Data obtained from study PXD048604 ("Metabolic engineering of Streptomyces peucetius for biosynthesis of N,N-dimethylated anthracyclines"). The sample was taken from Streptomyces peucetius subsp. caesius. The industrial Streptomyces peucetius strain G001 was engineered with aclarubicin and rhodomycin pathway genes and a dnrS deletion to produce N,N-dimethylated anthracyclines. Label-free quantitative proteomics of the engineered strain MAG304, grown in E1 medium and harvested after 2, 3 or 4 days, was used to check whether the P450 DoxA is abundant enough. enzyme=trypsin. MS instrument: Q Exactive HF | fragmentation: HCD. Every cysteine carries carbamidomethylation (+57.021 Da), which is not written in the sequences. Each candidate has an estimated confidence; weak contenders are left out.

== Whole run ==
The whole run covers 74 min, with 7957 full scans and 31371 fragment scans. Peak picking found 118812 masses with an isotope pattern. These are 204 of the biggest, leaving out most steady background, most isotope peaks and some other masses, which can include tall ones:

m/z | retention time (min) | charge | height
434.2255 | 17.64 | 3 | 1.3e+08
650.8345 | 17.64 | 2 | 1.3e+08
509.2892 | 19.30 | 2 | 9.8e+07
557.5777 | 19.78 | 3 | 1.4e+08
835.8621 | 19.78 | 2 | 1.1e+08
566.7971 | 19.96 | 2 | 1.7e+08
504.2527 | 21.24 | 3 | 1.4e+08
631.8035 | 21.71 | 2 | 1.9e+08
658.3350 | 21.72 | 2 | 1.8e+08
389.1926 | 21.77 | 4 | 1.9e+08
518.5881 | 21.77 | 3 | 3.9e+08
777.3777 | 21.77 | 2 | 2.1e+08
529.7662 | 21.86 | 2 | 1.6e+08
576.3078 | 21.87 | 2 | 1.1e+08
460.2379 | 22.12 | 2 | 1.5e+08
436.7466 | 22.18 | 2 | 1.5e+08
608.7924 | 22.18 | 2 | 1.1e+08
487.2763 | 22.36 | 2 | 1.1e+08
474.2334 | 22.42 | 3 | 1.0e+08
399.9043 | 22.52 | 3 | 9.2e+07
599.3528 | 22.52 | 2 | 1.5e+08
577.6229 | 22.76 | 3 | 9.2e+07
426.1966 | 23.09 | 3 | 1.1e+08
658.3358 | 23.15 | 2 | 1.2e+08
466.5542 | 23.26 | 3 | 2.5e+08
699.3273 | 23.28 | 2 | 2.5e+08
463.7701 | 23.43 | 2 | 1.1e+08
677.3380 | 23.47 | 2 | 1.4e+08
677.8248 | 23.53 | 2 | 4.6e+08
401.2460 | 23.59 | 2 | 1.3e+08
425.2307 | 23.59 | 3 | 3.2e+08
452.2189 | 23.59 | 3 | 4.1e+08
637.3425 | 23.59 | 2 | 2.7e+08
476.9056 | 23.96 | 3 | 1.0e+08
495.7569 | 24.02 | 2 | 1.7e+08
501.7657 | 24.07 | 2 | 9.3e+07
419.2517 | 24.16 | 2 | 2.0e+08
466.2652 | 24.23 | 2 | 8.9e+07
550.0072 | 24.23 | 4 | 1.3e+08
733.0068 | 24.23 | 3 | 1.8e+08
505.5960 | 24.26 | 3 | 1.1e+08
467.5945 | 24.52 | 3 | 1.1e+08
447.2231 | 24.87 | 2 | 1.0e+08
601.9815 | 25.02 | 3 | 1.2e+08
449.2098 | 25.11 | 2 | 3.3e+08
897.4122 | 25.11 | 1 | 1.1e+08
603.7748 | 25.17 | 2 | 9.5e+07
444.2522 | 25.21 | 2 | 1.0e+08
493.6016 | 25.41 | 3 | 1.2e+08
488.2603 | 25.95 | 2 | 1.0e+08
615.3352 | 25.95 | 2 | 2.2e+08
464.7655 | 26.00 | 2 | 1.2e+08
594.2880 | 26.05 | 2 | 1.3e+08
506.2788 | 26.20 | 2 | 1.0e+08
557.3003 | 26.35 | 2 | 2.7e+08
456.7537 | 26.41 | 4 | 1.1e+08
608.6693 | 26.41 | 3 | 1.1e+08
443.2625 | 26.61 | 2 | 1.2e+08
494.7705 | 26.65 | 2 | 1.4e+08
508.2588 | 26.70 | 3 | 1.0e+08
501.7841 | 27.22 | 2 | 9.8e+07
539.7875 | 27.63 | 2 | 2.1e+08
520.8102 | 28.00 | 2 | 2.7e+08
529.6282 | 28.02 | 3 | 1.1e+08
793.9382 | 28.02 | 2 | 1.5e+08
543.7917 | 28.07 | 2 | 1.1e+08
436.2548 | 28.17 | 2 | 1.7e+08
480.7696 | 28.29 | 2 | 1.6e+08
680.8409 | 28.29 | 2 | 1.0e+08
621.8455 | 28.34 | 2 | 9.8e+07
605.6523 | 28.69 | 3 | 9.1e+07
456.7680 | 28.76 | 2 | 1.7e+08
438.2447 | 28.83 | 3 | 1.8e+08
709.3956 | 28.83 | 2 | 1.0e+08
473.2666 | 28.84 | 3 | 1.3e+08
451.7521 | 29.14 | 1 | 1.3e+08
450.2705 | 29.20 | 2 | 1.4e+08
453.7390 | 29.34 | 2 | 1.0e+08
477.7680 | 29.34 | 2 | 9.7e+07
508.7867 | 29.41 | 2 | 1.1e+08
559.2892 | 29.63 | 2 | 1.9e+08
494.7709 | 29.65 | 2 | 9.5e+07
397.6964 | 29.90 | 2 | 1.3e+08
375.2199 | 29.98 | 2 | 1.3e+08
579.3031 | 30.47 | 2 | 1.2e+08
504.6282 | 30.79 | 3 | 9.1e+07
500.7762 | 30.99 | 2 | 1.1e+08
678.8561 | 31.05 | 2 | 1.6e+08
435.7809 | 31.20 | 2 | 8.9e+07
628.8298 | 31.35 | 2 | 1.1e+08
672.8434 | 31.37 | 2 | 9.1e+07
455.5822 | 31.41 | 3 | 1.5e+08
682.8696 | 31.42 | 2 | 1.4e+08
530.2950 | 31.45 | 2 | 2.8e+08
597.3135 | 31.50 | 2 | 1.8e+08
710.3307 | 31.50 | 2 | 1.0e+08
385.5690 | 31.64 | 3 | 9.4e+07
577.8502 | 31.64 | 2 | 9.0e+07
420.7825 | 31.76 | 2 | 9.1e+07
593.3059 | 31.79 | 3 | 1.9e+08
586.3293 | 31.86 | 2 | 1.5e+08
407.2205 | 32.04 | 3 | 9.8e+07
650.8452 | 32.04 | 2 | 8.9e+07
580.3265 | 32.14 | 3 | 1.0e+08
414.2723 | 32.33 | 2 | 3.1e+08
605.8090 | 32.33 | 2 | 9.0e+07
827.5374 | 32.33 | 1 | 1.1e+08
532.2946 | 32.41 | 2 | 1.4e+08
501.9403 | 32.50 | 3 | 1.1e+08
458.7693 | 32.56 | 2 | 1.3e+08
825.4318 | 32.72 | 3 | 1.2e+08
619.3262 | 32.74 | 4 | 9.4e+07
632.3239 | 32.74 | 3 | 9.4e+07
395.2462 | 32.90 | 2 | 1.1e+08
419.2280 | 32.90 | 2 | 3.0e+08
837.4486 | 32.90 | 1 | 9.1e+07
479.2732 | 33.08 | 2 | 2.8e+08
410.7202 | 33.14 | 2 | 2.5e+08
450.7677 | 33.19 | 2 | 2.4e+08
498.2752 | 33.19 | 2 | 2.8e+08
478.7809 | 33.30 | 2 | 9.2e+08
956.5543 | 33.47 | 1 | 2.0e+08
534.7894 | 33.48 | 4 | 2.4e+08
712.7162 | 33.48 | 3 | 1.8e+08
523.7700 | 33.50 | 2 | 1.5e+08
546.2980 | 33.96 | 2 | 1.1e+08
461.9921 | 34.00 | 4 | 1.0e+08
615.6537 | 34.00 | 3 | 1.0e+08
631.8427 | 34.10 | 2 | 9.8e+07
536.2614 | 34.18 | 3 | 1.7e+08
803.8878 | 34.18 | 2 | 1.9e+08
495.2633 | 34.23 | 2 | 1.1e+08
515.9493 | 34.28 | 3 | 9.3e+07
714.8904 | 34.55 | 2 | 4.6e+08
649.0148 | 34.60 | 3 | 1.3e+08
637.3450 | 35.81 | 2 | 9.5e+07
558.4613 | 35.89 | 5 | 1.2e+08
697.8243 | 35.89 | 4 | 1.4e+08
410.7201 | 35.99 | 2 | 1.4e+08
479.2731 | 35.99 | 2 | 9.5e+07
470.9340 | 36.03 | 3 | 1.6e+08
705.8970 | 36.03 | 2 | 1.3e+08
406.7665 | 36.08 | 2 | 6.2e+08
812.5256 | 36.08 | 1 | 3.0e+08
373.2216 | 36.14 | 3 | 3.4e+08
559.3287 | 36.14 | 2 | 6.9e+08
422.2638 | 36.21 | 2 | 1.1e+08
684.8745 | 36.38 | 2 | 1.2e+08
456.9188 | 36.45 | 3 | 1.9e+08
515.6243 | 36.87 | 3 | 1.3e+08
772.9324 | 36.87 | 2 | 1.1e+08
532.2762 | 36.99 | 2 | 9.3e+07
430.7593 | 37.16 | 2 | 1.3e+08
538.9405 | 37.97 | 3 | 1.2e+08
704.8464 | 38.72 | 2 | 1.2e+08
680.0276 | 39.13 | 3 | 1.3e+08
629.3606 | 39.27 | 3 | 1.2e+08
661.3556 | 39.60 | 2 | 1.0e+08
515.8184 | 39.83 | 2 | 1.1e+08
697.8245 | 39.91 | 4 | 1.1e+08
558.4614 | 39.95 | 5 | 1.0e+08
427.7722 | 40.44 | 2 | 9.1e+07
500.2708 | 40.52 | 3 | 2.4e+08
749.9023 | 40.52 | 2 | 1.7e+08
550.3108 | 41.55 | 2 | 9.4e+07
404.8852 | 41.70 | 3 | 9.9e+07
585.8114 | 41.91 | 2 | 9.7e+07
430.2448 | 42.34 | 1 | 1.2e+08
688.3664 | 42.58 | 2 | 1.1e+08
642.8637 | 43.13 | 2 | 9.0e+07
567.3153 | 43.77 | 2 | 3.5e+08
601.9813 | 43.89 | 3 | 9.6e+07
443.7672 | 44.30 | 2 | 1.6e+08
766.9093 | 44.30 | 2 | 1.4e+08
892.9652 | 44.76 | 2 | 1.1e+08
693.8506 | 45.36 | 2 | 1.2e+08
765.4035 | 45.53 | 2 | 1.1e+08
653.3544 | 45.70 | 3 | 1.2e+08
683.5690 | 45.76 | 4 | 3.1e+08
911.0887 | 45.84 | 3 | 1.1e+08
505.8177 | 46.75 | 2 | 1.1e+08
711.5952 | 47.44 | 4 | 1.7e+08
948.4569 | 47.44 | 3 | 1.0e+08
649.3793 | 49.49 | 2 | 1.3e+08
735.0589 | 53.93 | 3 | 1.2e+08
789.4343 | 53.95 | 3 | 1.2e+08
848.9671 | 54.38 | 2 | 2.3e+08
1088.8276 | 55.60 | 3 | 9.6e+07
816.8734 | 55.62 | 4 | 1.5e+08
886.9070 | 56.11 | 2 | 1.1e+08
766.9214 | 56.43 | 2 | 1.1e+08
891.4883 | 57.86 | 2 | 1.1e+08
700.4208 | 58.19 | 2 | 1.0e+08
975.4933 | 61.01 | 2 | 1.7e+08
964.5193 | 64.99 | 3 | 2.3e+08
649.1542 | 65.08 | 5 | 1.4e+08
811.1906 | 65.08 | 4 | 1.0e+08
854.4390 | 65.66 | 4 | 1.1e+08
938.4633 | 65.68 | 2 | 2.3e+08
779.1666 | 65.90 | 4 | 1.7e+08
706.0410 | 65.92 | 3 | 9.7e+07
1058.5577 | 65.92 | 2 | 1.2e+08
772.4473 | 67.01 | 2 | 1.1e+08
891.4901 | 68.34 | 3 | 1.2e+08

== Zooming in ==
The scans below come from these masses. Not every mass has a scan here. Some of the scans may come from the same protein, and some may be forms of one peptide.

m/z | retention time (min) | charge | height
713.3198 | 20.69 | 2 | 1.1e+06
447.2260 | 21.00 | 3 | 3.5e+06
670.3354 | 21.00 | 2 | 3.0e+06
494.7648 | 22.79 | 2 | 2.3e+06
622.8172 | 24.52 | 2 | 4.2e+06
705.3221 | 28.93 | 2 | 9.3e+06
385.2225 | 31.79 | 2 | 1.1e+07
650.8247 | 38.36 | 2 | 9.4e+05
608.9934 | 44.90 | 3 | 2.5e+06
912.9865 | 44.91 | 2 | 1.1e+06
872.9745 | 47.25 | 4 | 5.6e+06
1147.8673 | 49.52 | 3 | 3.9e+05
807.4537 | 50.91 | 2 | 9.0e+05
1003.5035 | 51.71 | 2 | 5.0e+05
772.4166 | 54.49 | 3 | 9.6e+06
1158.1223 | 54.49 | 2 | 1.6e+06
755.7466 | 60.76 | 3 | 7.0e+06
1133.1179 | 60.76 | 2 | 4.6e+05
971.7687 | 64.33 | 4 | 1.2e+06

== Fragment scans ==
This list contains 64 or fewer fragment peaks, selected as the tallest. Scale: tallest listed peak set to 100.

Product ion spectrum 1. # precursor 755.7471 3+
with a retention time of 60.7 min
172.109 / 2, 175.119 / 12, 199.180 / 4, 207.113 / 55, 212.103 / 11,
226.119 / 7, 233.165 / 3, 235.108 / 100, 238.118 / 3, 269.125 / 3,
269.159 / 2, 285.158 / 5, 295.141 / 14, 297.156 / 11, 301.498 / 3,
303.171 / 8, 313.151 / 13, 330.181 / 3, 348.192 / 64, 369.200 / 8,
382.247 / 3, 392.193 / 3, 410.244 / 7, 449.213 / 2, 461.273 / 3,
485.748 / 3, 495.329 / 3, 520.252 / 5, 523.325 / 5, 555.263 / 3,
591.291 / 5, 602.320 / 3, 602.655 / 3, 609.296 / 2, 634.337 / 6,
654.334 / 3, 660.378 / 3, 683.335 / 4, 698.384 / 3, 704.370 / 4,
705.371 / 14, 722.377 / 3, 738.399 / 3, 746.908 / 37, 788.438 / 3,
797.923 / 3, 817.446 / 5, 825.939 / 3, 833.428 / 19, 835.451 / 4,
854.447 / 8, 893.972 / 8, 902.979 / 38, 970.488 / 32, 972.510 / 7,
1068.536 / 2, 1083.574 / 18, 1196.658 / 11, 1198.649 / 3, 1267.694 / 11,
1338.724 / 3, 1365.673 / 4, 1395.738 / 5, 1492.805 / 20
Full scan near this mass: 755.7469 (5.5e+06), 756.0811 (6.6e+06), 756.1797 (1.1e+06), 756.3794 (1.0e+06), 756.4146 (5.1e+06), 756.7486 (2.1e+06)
Ions assigned: 175.119 y1 +R, 634.337 y5, 705.371 y6 +A, 833.428 y7 +Q, 970.488 y8 +H, 485.748 y8(2+), 1083.574 y9 +L, 1196.658 y10 +L, 1267.694 y11 +A, 1338.724 y12 +A, 698.384 y13(2+) +G, 1492.805 y14 +P, 746.908 y14(2+), 825.939 y16(2+) +GT, 854.447 y17(2+) +G, 902.979 y18(2+) +P, 235.108 b2 +SF, 348.192 b3 +I, 461.273 b4 +L, 738.399 y14-17(2+), 893.972 y18-18(2+), 330.181 b3-18, 207.113 a2, 212.103 internal PGG, 226.119 internal PGA, 297.156 internal PGAA, 313.151 internal PGGT, 523.325 internal PGAALL
Likeliest peptide: SFILPGGTPGAALLHQACTVVR - firm, 99%

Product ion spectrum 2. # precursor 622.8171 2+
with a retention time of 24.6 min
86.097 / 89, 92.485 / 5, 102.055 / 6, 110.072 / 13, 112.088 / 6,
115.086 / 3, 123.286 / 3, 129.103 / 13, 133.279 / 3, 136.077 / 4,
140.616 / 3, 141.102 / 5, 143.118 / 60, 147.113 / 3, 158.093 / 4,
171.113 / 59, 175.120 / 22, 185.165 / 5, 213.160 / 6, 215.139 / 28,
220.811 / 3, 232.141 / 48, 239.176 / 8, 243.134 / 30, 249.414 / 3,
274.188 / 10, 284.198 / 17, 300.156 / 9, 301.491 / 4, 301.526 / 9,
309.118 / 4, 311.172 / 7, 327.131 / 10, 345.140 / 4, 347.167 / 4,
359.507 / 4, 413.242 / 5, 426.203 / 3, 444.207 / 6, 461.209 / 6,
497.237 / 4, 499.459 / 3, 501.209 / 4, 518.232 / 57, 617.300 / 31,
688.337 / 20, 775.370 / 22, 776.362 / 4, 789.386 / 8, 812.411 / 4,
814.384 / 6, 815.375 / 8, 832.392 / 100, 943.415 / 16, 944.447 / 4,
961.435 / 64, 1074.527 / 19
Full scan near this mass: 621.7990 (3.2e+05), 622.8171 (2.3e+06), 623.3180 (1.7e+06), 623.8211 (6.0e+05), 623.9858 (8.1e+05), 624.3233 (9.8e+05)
Ions assigned: 175.120 y1 +R, 232.141 y2 +G, 347.167 y3 +D, 461.209 y4 +N, 518.232 y5 +G, 617.300 y6 +V, 688.337 y7 +A, 775.370 y8 +S, 832.392 y9 +G, 961.435 y10 +E, 1074.527 y11 +I, 171.113 b2 +AV, 284.198 b3 +I, 413.242 b4 +E, 158.093 y1-17, 501.209 y5-17, 814.384 y9-18, 815.375 y9-17, 943.415 y10-18, 143.118 a2, 185.165 internal VI-28, 213.160 internal VI, 215.139 internal IE-28, 243.134 internal IE, 300.156 internal IEG, 345.140 internal EGSA, 86.097 L/I immonium, 102.055 E immonium, 112.088 R-17 immonium
Likeliest peptide: AVIEGSAVGNDGR - firm, 99%

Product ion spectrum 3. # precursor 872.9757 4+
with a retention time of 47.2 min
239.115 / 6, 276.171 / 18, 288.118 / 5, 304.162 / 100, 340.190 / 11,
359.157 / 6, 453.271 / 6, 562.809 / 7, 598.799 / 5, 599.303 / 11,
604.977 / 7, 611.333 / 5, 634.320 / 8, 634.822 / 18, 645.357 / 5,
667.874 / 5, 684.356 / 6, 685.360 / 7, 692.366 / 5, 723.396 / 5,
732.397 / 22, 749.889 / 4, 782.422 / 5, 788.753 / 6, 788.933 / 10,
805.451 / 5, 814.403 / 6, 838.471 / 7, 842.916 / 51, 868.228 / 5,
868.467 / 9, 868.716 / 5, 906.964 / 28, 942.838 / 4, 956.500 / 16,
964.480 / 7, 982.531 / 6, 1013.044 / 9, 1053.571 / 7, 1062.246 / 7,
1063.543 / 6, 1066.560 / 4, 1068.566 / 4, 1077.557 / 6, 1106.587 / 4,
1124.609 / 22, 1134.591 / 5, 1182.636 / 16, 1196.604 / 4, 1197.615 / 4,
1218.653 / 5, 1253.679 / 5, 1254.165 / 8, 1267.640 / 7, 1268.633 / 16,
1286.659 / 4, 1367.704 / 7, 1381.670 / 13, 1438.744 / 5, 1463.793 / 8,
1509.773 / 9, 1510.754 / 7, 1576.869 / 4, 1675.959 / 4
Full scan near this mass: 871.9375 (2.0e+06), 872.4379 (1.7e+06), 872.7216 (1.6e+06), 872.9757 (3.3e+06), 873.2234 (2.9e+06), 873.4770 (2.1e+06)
Ions assigned: nothing assigned
Likeliest peptide: unassigned

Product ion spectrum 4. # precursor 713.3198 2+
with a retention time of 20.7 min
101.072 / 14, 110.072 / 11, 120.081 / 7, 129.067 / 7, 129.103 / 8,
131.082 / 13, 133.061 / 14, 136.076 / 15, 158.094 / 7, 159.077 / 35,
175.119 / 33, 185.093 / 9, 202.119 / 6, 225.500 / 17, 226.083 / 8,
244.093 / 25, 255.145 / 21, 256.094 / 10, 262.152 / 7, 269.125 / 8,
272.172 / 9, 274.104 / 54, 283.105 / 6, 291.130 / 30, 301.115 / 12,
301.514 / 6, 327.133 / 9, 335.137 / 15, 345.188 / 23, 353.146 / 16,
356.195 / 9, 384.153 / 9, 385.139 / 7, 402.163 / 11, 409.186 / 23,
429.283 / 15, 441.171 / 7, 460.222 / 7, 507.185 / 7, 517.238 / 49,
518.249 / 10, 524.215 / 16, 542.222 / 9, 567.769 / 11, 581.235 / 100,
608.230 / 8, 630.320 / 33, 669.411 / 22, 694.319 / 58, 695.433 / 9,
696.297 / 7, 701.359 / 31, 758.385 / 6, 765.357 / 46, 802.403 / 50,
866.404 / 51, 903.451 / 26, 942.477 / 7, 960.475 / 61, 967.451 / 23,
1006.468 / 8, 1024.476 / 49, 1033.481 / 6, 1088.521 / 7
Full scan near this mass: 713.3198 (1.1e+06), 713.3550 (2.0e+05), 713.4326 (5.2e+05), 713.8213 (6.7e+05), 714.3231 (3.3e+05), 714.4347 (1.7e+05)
Ions assigned: 175.119 y1 +R, 262.152 y2 +S, 409.186 y3 +M[Oxidation], 524.215 y4 +D, 581.235 y5 +G, 694.319 y6 +L, 765.357 y7 +A, 866.404 y8 +T, 967.451 y9 +T, 1024.476 y10 +G, 159.077 b2 +TG, 274.104 b3 +D, 402.163 b4 +Q, 158.094 y1-17, 345.188 y3-64, 507.185 y4-17, 517.238 y5-64, 630.320 y6-64, 701.359 y7-64, 802.403 y8-64, 903.451 y9-64, 960.475 y10-64, 1006.468 y10-18, 567.769 y11-18(2+), 256.094 b3-18, 384.153 b4-18, 385.139 b4-17, 441.171 b5-18, 542.222 b6-18, 131.082 a2, 244.093 internal DQ, 301.115 internal GDQ, 101.072 Q immonium
Likeliest peptide: TGDQGTTALGDM[Oxidation]SR - firm, 99%

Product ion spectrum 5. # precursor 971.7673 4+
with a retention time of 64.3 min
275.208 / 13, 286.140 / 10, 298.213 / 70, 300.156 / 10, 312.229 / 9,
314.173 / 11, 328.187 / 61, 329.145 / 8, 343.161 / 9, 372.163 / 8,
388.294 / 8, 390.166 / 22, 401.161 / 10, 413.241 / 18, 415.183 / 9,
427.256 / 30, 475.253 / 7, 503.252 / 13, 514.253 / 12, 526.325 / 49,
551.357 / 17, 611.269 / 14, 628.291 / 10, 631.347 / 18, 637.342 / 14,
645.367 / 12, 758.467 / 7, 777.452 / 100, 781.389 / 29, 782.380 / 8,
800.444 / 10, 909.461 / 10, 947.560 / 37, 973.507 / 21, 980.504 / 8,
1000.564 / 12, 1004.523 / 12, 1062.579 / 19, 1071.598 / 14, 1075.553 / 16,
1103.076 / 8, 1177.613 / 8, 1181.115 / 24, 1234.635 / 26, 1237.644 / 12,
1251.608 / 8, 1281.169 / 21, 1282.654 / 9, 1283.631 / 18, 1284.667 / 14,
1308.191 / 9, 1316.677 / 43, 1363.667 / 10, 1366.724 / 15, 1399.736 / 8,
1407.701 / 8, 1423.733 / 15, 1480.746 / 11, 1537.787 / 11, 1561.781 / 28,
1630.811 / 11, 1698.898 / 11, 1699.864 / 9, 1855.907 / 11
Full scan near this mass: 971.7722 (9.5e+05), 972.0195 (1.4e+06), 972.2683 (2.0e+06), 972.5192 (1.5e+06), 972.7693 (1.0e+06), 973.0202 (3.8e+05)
Ions assigned: 275.208 y2 +KK, 388.294 y3 +L, 551.357 y4 +Y, 777.452 y6 +PE, 947.560 y8 +GI, 1062.579 y9 +D, 1177.613 y10 +D, 1234.635 y11 +G, 1363.667 y12 +E, 1561.781 y14 +PT, 781.389 y14(2+), 1103.076 y20(2+), 1181.115 y22(2+) +GV, 1237.644 y23(2+) +L, 1281.169 y24(2+) +S, 1316.677 y25(2+) +A, 1480.746 y28(2+) +DNV, 298.213 b3 +VVV, 526.325 b5 +LD, 286.140 internal VGE, 300.156 internal GEL, 312.229 internal VVL, 328.187 internal VLD, 329.145 internal DNV, 343.161 internal LDN, 390.166 internal PEY, 415.183 internal GELD, 427.256 internal VVLD, 503.252 internal IPEY, 631.347 internal PEYLK
Likeliest peptide: VVVLDVGELDNVASLGVRPVGYAPTEGDDGIPEYLKK - firm, 99%

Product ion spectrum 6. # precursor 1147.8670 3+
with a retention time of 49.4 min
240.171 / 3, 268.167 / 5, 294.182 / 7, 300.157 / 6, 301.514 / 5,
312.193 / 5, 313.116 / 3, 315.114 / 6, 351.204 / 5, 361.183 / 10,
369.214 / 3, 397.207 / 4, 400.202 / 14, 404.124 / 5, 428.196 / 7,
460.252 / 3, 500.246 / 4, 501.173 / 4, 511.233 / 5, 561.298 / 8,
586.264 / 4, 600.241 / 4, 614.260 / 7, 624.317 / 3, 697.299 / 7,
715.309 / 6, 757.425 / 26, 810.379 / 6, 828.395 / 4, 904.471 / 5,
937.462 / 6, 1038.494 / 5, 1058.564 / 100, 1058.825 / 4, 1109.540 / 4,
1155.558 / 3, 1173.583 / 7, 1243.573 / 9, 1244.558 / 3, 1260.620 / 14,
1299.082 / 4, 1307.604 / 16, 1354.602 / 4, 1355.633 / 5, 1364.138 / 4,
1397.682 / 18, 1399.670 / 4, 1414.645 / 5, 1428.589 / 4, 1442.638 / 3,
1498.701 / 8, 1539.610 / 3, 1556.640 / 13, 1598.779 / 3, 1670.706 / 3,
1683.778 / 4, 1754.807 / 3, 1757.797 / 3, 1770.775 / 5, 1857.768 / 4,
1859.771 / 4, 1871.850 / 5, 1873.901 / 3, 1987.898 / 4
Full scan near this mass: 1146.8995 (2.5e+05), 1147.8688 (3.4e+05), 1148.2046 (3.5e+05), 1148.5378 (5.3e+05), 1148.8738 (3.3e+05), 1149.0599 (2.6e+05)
Ions assigned: 361.183 y3 +GER, 460.252 y4 +V, 561.298 y5 +T, 757.425 y7 +PV, 1058.564 y10 +PGF, 1173.583 y11 +D, 1260.620 y12 +S, 1397.682 y13 +H, 1871.850 y17, 1243.573 y23(2+), 1307.604 y25(2+) +GA, 1364.138 y26(2+) +I, 404.124 b4, 501.173 b5 +P, 614.260 b6 +I, 715.309 b7 +T, 828.395 b8 +I, 1299.082 y25-17(2+), 1355.633 y26-17(2+), 697.299 b7-18, 810.379 b8-18, 586.264 a6, 268.167 internal GPI, 294.182 internal PIT-18, 312.193 internal PIT, 315.114 internal CGP, 369.214 internal GPIT, 428.196 internal CGPI
Likeliest peptide: ADCGPITIGAGSNIQDNCTVHSDPGFPVTVGER - firm, 99%

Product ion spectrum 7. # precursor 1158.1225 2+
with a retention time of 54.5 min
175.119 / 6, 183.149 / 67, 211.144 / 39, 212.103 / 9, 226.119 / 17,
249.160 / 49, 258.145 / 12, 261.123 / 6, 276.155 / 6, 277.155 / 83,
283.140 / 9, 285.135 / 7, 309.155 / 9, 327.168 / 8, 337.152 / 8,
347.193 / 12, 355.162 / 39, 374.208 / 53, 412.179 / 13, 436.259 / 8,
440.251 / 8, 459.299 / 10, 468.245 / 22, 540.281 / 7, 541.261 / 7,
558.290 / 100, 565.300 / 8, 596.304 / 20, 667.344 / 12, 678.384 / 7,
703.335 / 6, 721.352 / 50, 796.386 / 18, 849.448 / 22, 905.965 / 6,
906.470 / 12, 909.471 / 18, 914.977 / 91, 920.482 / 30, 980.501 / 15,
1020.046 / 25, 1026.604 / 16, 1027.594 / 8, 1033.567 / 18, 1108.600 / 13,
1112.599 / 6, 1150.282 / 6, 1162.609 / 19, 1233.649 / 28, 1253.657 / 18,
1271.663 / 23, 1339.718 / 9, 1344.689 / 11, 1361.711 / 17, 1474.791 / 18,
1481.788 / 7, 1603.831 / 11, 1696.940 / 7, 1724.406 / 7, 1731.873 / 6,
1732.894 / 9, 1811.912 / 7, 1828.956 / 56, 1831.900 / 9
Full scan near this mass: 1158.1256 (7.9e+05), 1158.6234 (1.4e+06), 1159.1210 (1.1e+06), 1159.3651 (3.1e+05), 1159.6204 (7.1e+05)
Ions assigned: 276.155 y2 +EK, 347.193 y3 +A, 558.290 y5 +PN, 721.352 y6 +Y, 849.448 y7 +K, 920.482 y8 +A, 1033.567 y9 +I, 1162.609 y10 +E, 1233.649 y11 +A, 1361.711 y12 +Q, 1474.791 y13 +L, 1603.831 y14 +E, 1828.956 y17 +PGA, 914.977 y17(2+), 1020.046 y19(2+) +PL, 277.155 b2 +LY, 374.208 b3 +P, 258.145 y2-18, 540.281 y5-18, 541.261 y5-17, 703.335 y6-18, 1344.689 y12-17, 1811.912 y17-17, 905.965 y17-18(2+), 906.470 y17-17(2+), 249.160 a2, 183.149 internal PL-28, 211.144 internal PL, 212.103 internal PN, 226.119 internal PGA, 261.123 internal YP, 283.140 internal PNA, 355.162 internal PGAE, 436.259 internal PLPGA, 468.245 internal PGAEL, 565.300 internal PLPGAE, 596.304 internal PGAELQ
Likeliest peptide: LYPLPGAELQAEIAKYPNAEK - firm, 99%

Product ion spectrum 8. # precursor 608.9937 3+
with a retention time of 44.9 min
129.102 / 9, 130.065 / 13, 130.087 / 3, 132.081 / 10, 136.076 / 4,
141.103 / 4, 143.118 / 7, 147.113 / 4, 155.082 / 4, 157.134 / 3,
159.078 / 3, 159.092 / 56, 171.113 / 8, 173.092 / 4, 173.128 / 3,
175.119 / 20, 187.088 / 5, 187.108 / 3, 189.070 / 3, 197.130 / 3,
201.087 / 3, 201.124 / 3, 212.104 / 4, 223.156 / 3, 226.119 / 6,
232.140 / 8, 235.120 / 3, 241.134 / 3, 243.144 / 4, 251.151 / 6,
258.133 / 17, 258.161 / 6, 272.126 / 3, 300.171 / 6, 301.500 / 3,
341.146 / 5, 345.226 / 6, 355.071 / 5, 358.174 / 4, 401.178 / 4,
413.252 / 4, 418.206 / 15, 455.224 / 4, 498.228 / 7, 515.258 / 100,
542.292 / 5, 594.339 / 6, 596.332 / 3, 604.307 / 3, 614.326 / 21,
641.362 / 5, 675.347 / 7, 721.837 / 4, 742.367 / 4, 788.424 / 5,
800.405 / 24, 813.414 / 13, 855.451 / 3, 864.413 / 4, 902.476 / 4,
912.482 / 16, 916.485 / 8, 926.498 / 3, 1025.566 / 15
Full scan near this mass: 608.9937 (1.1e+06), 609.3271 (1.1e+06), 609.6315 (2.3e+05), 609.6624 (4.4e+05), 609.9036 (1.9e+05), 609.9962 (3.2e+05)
Ions assigned: 175.119 y1 +R, 418.206 y4 +GGE, 515.258 y5 +P, 258.133 y5(2+), 614.326 y6 +V, 800.405 y7 +W, 171.113 b2 +VA, 413.252 b4 +NK, 542.292 b5 +E, 641.362 b6 +V, 813.414 b8 +GD, 912.482 b9 +V, 1025.566 b10 +L, 401.178 y4-17, 498.228 y5-17, 143.118 a2, 155.082 internal PG, 197.130 internal VP, 212.104 internal PGG, 243.144 internal NK, 272.126 internal VGD, 300.171 internal LW, 341.146 internal PGGE, 159.092 W immonium
Likeliest peptide: VANKEVGDVLWVPGGER - firm, 99%

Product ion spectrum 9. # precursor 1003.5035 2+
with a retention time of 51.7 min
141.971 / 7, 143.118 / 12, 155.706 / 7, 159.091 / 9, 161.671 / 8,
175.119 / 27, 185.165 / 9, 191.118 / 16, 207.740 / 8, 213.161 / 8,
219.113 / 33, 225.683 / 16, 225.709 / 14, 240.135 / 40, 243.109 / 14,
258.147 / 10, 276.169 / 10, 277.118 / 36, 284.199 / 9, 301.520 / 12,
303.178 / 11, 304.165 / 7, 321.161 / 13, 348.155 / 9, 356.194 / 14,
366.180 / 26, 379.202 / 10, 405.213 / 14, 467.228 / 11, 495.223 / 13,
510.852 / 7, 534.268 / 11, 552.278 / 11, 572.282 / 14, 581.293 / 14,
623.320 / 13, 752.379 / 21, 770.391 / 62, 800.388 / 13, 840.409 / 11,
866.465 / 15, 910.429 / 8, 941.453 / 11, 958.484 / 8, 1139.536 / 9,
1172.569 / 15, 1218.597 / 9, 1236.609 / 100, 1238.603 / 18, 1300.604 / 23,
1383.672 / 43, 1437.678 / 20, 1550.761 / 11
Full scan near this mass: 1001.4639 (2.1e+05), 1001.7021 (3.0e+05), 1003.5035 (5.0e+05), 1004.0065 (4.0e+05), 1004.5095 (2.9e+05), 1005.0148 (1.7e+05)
Ions assigned: 379.202 y3 +TMK, 581.293 y5 +TT, 866.465 y8 +ATL, 1236.609 y12, 1383.672 y13 +F, 219.113 b2 +FA, 366.180 b3 +F, 495.223 b4 +E, 623.320 b5 +K, 770.391 b6 +F, 1218.597 y12-18, 752.379 b6-18, 191.118 a2, 467.228 a4, 240.135 internal EK-18, 258.147 internal EK, 276.169 internal KF, 277.118 internal FE, 348.155 internal AFE, 405.213 internal FEK, 552.278 internal FEKF
Likeliest peptide: FAFEKFPSADATLTTTMK - good, 90%

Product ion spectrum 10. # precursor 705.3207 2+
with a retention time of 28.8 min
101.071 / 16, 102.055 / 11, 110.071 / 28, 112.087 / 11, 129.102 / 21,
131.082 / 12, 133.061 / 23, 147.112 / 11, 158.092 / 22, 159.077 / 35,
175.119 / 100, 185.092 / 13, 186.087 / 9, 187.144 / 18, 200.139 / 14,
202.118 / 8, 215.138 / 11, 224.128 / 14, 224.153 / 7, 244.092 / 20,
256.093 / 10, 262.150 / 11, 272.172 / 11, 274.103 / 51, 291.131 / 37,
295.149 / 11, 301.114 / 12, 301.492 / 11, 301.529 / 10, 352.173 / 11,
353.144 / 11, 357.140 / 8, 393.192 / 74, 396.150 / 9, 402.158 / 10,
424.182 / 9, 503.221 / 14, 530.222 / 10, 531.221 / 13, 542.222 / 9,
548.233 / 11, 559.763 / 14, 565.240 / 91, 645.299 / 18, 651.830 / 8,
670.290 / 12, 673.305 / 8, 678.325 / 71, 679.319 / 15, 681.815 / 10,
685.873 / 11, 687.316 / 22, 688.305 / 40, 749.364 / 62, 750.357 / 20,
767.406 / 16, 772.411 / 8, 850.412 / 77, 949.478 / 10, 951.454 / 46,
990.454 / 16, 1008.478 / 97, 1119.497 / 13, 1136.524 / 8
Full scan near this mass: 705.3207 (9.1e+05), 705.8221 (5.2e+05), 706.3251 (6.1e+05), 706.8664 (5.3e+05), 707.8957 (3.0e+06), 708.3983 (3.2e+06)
Compared with scan 4, the neutral mass is about 16.00 Da lighter. The peaks in common include that scan's b2, b3, b4, y1 and y2. Shifted by that mass: scan 4's y3 to 393.192, y5 to 565.240, y6 to 678.325, y7 to 749.364, y8 to 850.412.
Ions assigned: 175.119 y1 +R, 262.150 y2 +S, 393.192 y3 +M, 565.240 y5 +GD, 678.325 y6 +L, 749.364 y7 +A, 850.412 y8 +T, 951.454 y9 +T, 1008.478 y10 +G, 1136.524 y11 +Q, 159.077 b2 +TG, 274.103 b3 +D, 402.158 b4 +Q, 158.092 y1-17, 990.454 y10-18, 1119.497 y11-17, 559.763 y11-18(2+), 256.093 b3-18, 542.222 b6-18, 131.082 a2, 186.087 internal QG, 244.092 internal DQ, 301.114 internal GDQ, 101.071 Q immonium, 112.087 R-17 immonium
Likeliest peptide: TGDQGTTALGDMSR - firm, 99%

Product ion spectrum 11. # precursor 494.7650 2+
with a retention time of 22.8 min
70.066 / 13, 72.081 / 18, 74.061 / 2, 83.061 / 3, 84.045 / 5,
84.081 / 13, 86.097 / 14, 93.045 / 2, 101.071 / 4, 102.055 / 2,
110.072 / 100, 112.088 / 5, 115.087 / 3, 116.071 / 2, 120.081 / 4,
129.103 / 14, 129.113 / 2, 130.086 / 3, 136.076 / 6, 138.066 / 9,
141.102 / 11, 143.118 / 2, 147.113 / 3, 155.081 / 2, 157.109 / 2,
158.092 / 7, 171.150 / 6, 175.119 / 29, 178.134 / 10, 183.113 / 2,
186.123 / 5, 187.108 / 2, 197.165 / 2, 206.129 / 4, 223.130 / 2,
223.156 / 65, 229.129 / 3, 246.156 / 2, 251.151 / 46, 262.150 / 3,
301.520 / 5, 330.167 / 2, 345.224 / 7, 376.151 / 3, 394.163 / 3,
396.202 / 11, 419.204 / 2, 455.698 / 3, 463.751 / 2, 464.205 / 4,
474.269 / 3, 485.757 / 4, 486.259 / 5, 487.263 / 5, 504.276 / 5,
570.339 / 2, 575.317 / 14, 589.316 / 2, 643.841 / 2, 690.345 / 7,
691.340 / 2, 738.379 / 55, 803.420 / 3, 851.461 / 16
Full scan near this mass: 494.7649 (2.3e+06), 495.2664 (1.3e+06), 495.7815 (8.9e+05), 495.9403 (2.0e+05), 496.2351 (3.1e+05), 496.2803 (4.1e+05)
Ions assigned: 175.119 y1 +R, 246.156 y2 +A, 345.224 y3 +V, 474.269 y4 +E, 575.317 y5 +T, 738.379 y6 +Y, 851.461 y7 +L, 251.151 b2 +HL, 157.109 y1-18, 158.092 y1-17, 229.129 y2-17, 396.202 b3-18, 223.156 a2, 485.757 precursor-18(2+), 486.259 precursor-17(2+), 330.167 internal TEV, 376.151 internal YTE-18, 394.163 internal YTE, 72.081 V immonium, 74.061 T immonium, 84.045 E-18 immonium, 86.097 L/I immonium, 102.055 E immonium, 110.072 H immonium, 112.088 R-17 immonium, 129.113 R immonium, 136.076 Y immonium
Likeliest peptide: HLYTEVAR - firm, 99%

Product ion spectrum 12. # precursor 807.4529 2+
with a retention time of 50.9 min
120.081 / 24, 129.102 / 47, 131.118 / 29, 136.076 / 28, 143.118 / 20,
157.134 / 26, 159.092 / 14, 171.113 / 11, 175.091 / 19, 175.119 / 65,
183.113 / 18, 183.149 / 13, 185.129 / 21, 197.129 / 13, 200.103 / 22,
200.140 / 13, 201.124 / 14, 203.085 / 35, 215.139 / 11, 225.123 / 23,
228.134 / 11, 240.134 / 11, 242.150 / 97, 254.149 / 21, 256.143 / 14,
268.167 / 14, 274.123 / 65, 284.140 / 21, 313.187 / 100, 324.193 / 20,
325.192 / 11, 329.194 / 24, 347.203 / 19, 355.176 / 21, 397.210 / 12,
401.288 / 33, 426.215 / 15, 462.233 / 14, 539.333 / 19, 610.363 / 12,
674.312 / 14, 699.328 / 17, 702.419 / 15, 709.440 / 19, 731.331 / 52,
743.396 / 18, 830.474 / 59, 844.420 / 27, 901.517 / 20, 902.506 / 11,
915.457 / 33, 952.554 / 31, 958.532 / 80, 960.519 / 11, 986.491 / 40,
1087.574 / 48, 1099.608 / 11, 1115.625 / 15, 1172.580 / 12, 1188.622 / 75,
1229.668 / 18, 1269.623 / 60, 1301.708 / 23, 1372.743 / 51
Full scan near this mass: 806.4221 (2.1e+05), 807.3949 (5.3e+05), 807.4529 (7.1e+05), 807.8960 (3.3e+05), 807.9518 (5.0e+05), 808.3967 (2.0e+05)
Ions assigned: 175.119 y1 +R, 401.288 y3 +LL, 702.419 y6 +SVD, 830.474 y8 +GA, 901.517 y9 +A, 958.532 y10 +G, 1087.574 y11 +E, 1188.622 y12 +T, 1301.708 y13 +L, 1372.743 y14 +A, 242.150 b2 +LQ, 313.187 b3 +A, 225.123 b2-17, 200.103 internal AGA
Likeliest peptide: LQALTEGAGASVDLLR - firm, 99%
Another precursor seems to contribute: MAAAPWAALGPDDTAR, charge 2, m/z 807.39; its peaks: 203.085 b2, 274.123 b3, 347.203 y3, 462.233 y4, 674.312 y6, 699.328 b7, 731.331 y7, 844.420 y8, 915.457 y9, 986.491 y10, 1269.623 y12

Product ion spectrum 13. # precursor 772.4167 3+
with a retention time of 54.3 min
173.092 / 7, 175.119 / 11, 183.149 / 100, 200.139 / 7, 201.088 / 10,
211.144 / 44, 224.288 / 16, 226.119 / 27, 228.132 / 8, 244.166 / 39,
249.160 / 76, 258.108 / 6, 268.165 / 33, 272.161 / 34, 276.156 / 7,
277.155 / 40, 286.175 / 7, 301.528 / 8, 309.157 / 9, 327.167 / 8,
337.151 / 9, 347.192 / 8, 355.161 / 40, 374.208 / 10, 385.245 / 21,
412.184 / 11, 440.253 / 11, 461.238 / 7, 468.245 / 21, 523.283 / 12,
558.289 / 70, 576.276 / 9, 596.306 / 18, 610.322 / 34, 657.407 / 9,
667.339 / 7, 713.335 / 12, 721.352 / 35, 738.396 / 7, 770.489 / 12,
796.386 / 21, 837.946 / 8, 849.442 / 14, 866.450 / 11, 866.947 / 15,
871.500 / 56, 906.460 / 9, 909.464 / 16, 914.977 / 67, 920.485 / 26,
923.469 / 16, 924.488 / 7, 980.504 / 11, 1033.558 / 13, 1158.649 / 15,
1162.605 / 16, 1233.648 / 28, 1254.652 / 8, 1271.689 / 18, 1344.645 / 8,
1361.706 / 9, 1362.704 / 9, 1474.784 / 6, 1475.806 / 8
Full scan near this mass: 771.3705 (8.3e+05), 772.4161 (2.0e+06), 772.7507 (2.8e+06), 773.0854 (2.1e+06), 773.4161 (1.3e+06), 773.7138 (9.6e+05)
Same neutral mass as scan 7, in a different charge state and at about the same time. Shared peaks include that scan's y6, y7, y8, y10, y11, y12, y13 and y17(2+).
Ions assigned: 276.156 y2 +EK, 347.192 y3 +A, 461.238 y4 +N, 558.289 y5 +P, 721.352 y6 +Y, 849.442 y7 +K, 920.485 y8 +A, 1162.605 y10 +EI, 1233.648 y11 +A, 1361.706 y12 +Q, 1474.784 y13 +L, 837.946 y15(2+) +AE, 866.450 y16(2+) +G, 914.977 y17(2+) +P, 277.155 b2 +LY, 374.208 b3 +P, 906.460 y17-17(2+), 249.160 a2, 226.119 internal PGA, 258.108 internal GAE, 268.165 internal LPG, 355.161 internal PGAE, 412.184 internal PNAE, 468.245 internal PGAEL, 596.306 internal PGAELQ, 866.947 y16(2+) isotope, 1362.704 y12 isotope
Likeliest peptide: LYPLPGAELQAEIAKYPNAEK - firm, 99%

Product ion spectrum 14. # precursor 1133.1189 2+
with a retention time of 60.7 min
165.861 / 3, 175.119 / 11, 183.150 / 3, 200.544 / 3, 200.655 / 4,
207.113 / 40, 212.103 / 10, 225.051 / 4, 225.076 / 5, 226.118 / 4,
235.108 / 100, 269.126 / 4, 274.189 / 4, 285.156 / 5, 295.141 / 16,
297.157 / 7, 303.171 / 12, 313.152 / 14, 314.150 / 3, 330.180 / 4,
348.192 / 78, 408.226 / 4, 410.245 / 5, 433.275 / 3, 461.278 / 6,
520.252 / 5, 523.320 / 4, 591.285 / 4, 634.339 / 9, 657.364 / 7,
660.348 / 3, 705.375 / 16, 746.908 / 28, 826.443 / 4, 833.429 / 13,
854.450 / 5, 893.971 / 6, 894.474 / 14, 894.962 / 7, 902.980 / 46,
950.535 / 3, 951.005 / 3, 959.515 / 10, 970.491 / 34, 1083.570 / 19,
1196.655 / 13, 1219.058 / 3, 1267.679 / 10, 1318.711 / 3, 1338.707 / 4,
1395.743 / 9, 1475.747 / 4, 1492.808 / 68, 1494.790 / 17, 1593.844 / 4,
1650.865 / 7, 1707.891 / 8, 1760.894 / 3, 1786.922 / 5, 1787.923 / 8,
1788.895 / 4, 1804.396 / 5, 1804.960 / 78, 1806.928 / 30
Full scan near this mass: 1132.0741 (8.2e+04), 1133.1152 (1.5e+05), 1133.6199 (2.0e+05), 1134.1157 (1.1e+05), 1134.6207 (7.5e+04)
Same neutral mass as scan 1, in a different charge state and at about the same time. Recurring here: scan 1's y9, y10, y11, y12, y14, y14(2+), y17(2+) and y18(2+).
Ions assigned: 175.119 y1 +R, 274.189 y2 +V, 634.339 y5 +CTV, 705.375 y6 +A, 833.429 y7 +Q, 970.491 y8 +H, 1083.570 y9 +L, 1196.655 y10 +L, 1267.679 y11 +A, 1338.707 y12 +A, 1395.743 y13 +G, 1492.808 y14 +P, 746.908 y14(2+), 1593.844 y15 +T, 1650.865 y16 +G, 1707.891 y17 +G, 854.450 y17(2+), 1804.960 y18 +P, 902.980 y18(2+), 959.515 y19(2+) +L, 235.108 b2 +SF, 348.192 b3 +I, 461.278 b4 +L, 1786.922 y18-18, 1787.923 y18-17, 893.971 y18-18(2+), 894.474 y18-17(2+), 951.005 y19-17(2+), 330.180 b3-18, 207.113 a2, 212.103 internal PGG, 226.118 internal PGA, 297.157 internal PGAA, 313.152 internal PGGT, 523.320 internal PGAALL
Likeliest peptide: SFILPGGTPGAALLHQACTVVR - firm, 99%

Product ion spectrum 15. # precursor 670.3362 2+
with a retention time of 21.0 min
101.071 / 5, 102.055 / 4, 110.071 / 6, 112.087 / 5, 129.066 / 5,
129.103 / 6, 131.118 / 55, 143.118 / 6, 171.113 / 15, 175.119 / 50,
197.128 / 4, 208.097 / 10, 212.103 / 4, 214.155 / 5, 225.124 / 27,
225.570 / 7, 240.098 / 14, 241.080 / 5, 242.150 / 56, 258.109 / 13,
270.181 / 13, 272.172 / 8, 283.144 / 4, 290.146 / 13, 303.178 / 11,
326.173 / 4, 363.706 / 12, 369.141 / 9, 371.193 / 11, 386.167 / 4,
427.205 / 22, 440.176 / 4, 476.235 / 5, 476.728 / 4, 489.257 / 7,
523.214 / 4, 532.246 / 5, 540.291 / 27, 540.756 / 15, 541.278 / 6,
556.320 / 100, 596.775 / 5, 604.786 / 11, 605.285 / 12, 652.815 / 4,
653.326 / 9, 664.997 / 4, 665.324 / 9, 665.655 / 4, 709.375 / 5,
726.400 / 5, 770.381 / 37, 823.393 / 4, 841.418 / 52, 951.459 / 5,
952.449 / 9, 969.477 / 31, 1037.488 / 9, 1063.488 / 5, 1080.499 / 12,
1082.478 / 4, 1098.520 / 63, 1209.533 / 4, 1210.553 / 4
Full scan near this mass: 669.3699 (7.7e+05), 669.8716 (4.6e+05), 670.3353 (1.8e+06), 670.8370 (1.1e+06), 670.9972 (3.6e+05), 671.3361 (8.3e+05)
Ions assigned: 175.119 y1 +R, 290.146 y2 +D, 427.205 y3 +H, 540.291 y4 +L, 770.381 y6 +TE, 841.418 y7 +A, 969.477 y8 +Q, 1098.520 y9 +E, 242.150 b2 +LQ, 371.193 b3 +E, 951.459 y8-18, 952.449 y8-17, 476.235 y8-18(2+), 476.728 y8-17(2+), 1080.499 y9-18, 540.756 y9-18(2+), 604.786 y10-18(2+), 605.285 y10-17(2+), 225.124 b2-17, 653.326 b6-18, 214.155 a2, 240.098 internal QE-18, 258.109 internal QE, 386.167 internal QEQ, 101.071 Q immonium, 102.055 E immonium, 110.071 H immonium, 112.087 R-17 immonium
Likeliest peptide: LQEQATELHDR - firm, 99%

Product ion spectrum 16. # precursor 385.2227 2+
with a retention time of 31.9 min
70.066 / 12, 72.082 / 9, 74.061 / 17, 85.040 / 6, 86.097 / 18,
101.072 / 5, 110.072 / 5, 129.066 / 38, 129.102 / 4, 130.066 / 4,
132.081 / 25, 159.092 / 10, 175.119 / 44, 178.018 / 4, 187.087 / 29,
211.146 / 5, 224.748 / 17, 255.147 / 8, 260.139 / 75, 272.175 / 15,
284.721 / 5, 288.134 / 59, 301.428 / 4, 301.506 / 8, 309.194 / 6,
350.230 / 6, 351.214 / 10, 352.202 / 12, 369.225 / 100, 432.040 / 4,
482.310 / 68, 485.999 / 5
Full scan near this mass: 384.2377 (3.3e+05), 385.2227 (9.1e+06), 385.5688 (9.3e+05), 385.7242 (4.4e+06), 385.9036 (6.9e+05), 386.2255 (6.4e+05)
Ions assigned: nothing assigned
Likeliest peptide: unknown

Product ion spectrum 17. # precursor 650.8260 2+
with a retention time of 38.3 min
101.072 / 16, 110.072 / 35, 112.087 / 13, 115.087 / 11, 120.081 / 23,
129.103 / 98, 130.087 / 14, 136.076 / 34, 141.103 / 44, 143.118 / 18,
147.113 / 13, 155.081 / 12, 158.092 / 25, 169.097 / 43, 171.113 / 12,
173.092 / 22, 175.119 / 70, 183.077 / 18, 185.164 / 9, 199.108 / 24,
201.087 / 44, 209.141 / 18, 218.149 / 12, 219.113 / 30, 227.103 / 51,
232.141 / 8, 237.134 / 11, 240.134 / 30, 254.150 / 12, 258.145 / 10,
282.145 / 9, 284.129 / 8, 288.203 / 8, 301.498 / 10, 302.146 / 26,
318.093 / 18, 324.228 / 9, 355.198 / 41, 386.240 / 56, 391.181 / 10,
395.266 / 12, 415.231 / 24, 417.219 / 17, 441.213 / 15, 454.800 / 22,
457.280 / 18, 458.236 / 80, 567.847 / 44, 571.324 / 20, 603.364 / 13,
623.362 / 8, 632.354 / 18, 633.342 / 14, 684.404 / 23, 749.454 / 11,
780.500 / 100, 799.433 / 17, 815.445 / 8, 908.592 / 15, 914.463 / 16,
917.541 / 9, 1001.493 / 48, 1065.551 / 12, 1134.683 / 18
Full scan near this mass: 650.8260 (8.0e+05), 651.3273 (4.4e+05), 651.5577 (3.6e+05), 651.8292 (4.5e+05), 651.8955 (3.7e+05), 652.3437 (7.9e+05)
Ions assigned: 175.119 y1 +R, 458.236 y4 +PGE, 571.324 y5 +L, 684.404 y6 +L, 799.433 y7 +D, 914.463 y8 +D, 1001.493 y9 +S, 201.087 b2 +EA, 158.092 y1-17, 441.213 y4-17, 183.077 b2-18, 282.145 b3-18, 173.092 a2, 240.134 internal AVS-18, 258.145 internal AVS, 318.093 internal SDD, 324.228 internal LLP, 112.087 R-17 immonium
Likeliest peptide: EAVSDDLLPGER - firm, 99%

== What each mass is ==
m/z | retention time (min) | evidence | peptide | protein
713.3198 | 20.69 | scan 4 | TGDQGTTALGDM[Oxidation]SR | Corrinoid adenosyltransferase (A0ABY6IBN4)
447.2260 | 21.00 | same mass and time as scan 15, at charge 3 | LQEQATELHDR | -
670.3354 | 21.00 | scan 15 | LQEQATELHDR | -
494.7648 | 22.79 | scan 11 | HLYTEVAR | -
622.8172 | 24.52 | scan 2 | AVIEGSAVGNDGR | -
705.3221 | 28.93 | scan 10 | TGDQGTTALGDMSR | Corrinoid adenosyltransferase (A0ABY6IBN4)
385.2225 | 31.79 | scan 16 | not assigned | -
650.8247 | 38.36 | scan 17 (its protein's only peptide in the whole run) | EAVSDDLLPGER | AAA family ATPase (A0ABY6IC45) (rests on one peptide)
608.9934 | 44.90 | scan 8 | VANKEVGDVLWVPGGER | Corrinoid adenosyltransferase (A0ABY6IBN4)
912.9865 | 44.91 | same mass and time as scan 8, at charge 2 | VANKEVGDVLWVPGGER | Corrinoid adenosyltransferase (A0ABY6IBN4)
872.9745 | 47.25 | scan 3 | not assigned | -
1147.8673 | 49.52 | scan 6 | ADCGPITIGAGSNIQDNCTVHSDPGFPVTVGER | -
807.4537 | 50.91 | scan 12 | LQALTEGAGASVDLLR | -
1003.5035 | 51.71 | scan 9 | FAFEKFPSADATLTTTMK | -
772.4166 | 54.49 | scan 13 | LYPLPGAELQAEIAKYPNAEK | -
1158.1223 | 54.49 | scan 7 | LYPLPGAELQAEIAKYPNAEK | -
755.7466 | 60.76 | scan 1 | SFILPGGTPGAALLHQACTVVR | Corrinoid adenosyltransferase (A0ABY6IBN4)
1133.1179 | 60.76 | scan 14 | SFILPGGTPGAALLHQACTVVR | Corrinoid adenosyltransferase (A0ABY6IBN4)
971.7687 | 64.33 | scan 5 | VVVLDVGELDNVASLGVRPVGYAPTEGDDGIPEYLKK | -

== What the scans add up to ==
- Scans 1, 4, 8, 10 and 14: 3 peptides of Corrinoid adenosyltransferase (OGH68_25115, A0ABY6IBN4). These scans cover residues 11-24, 115-136 and 174-190 of its 190 residues.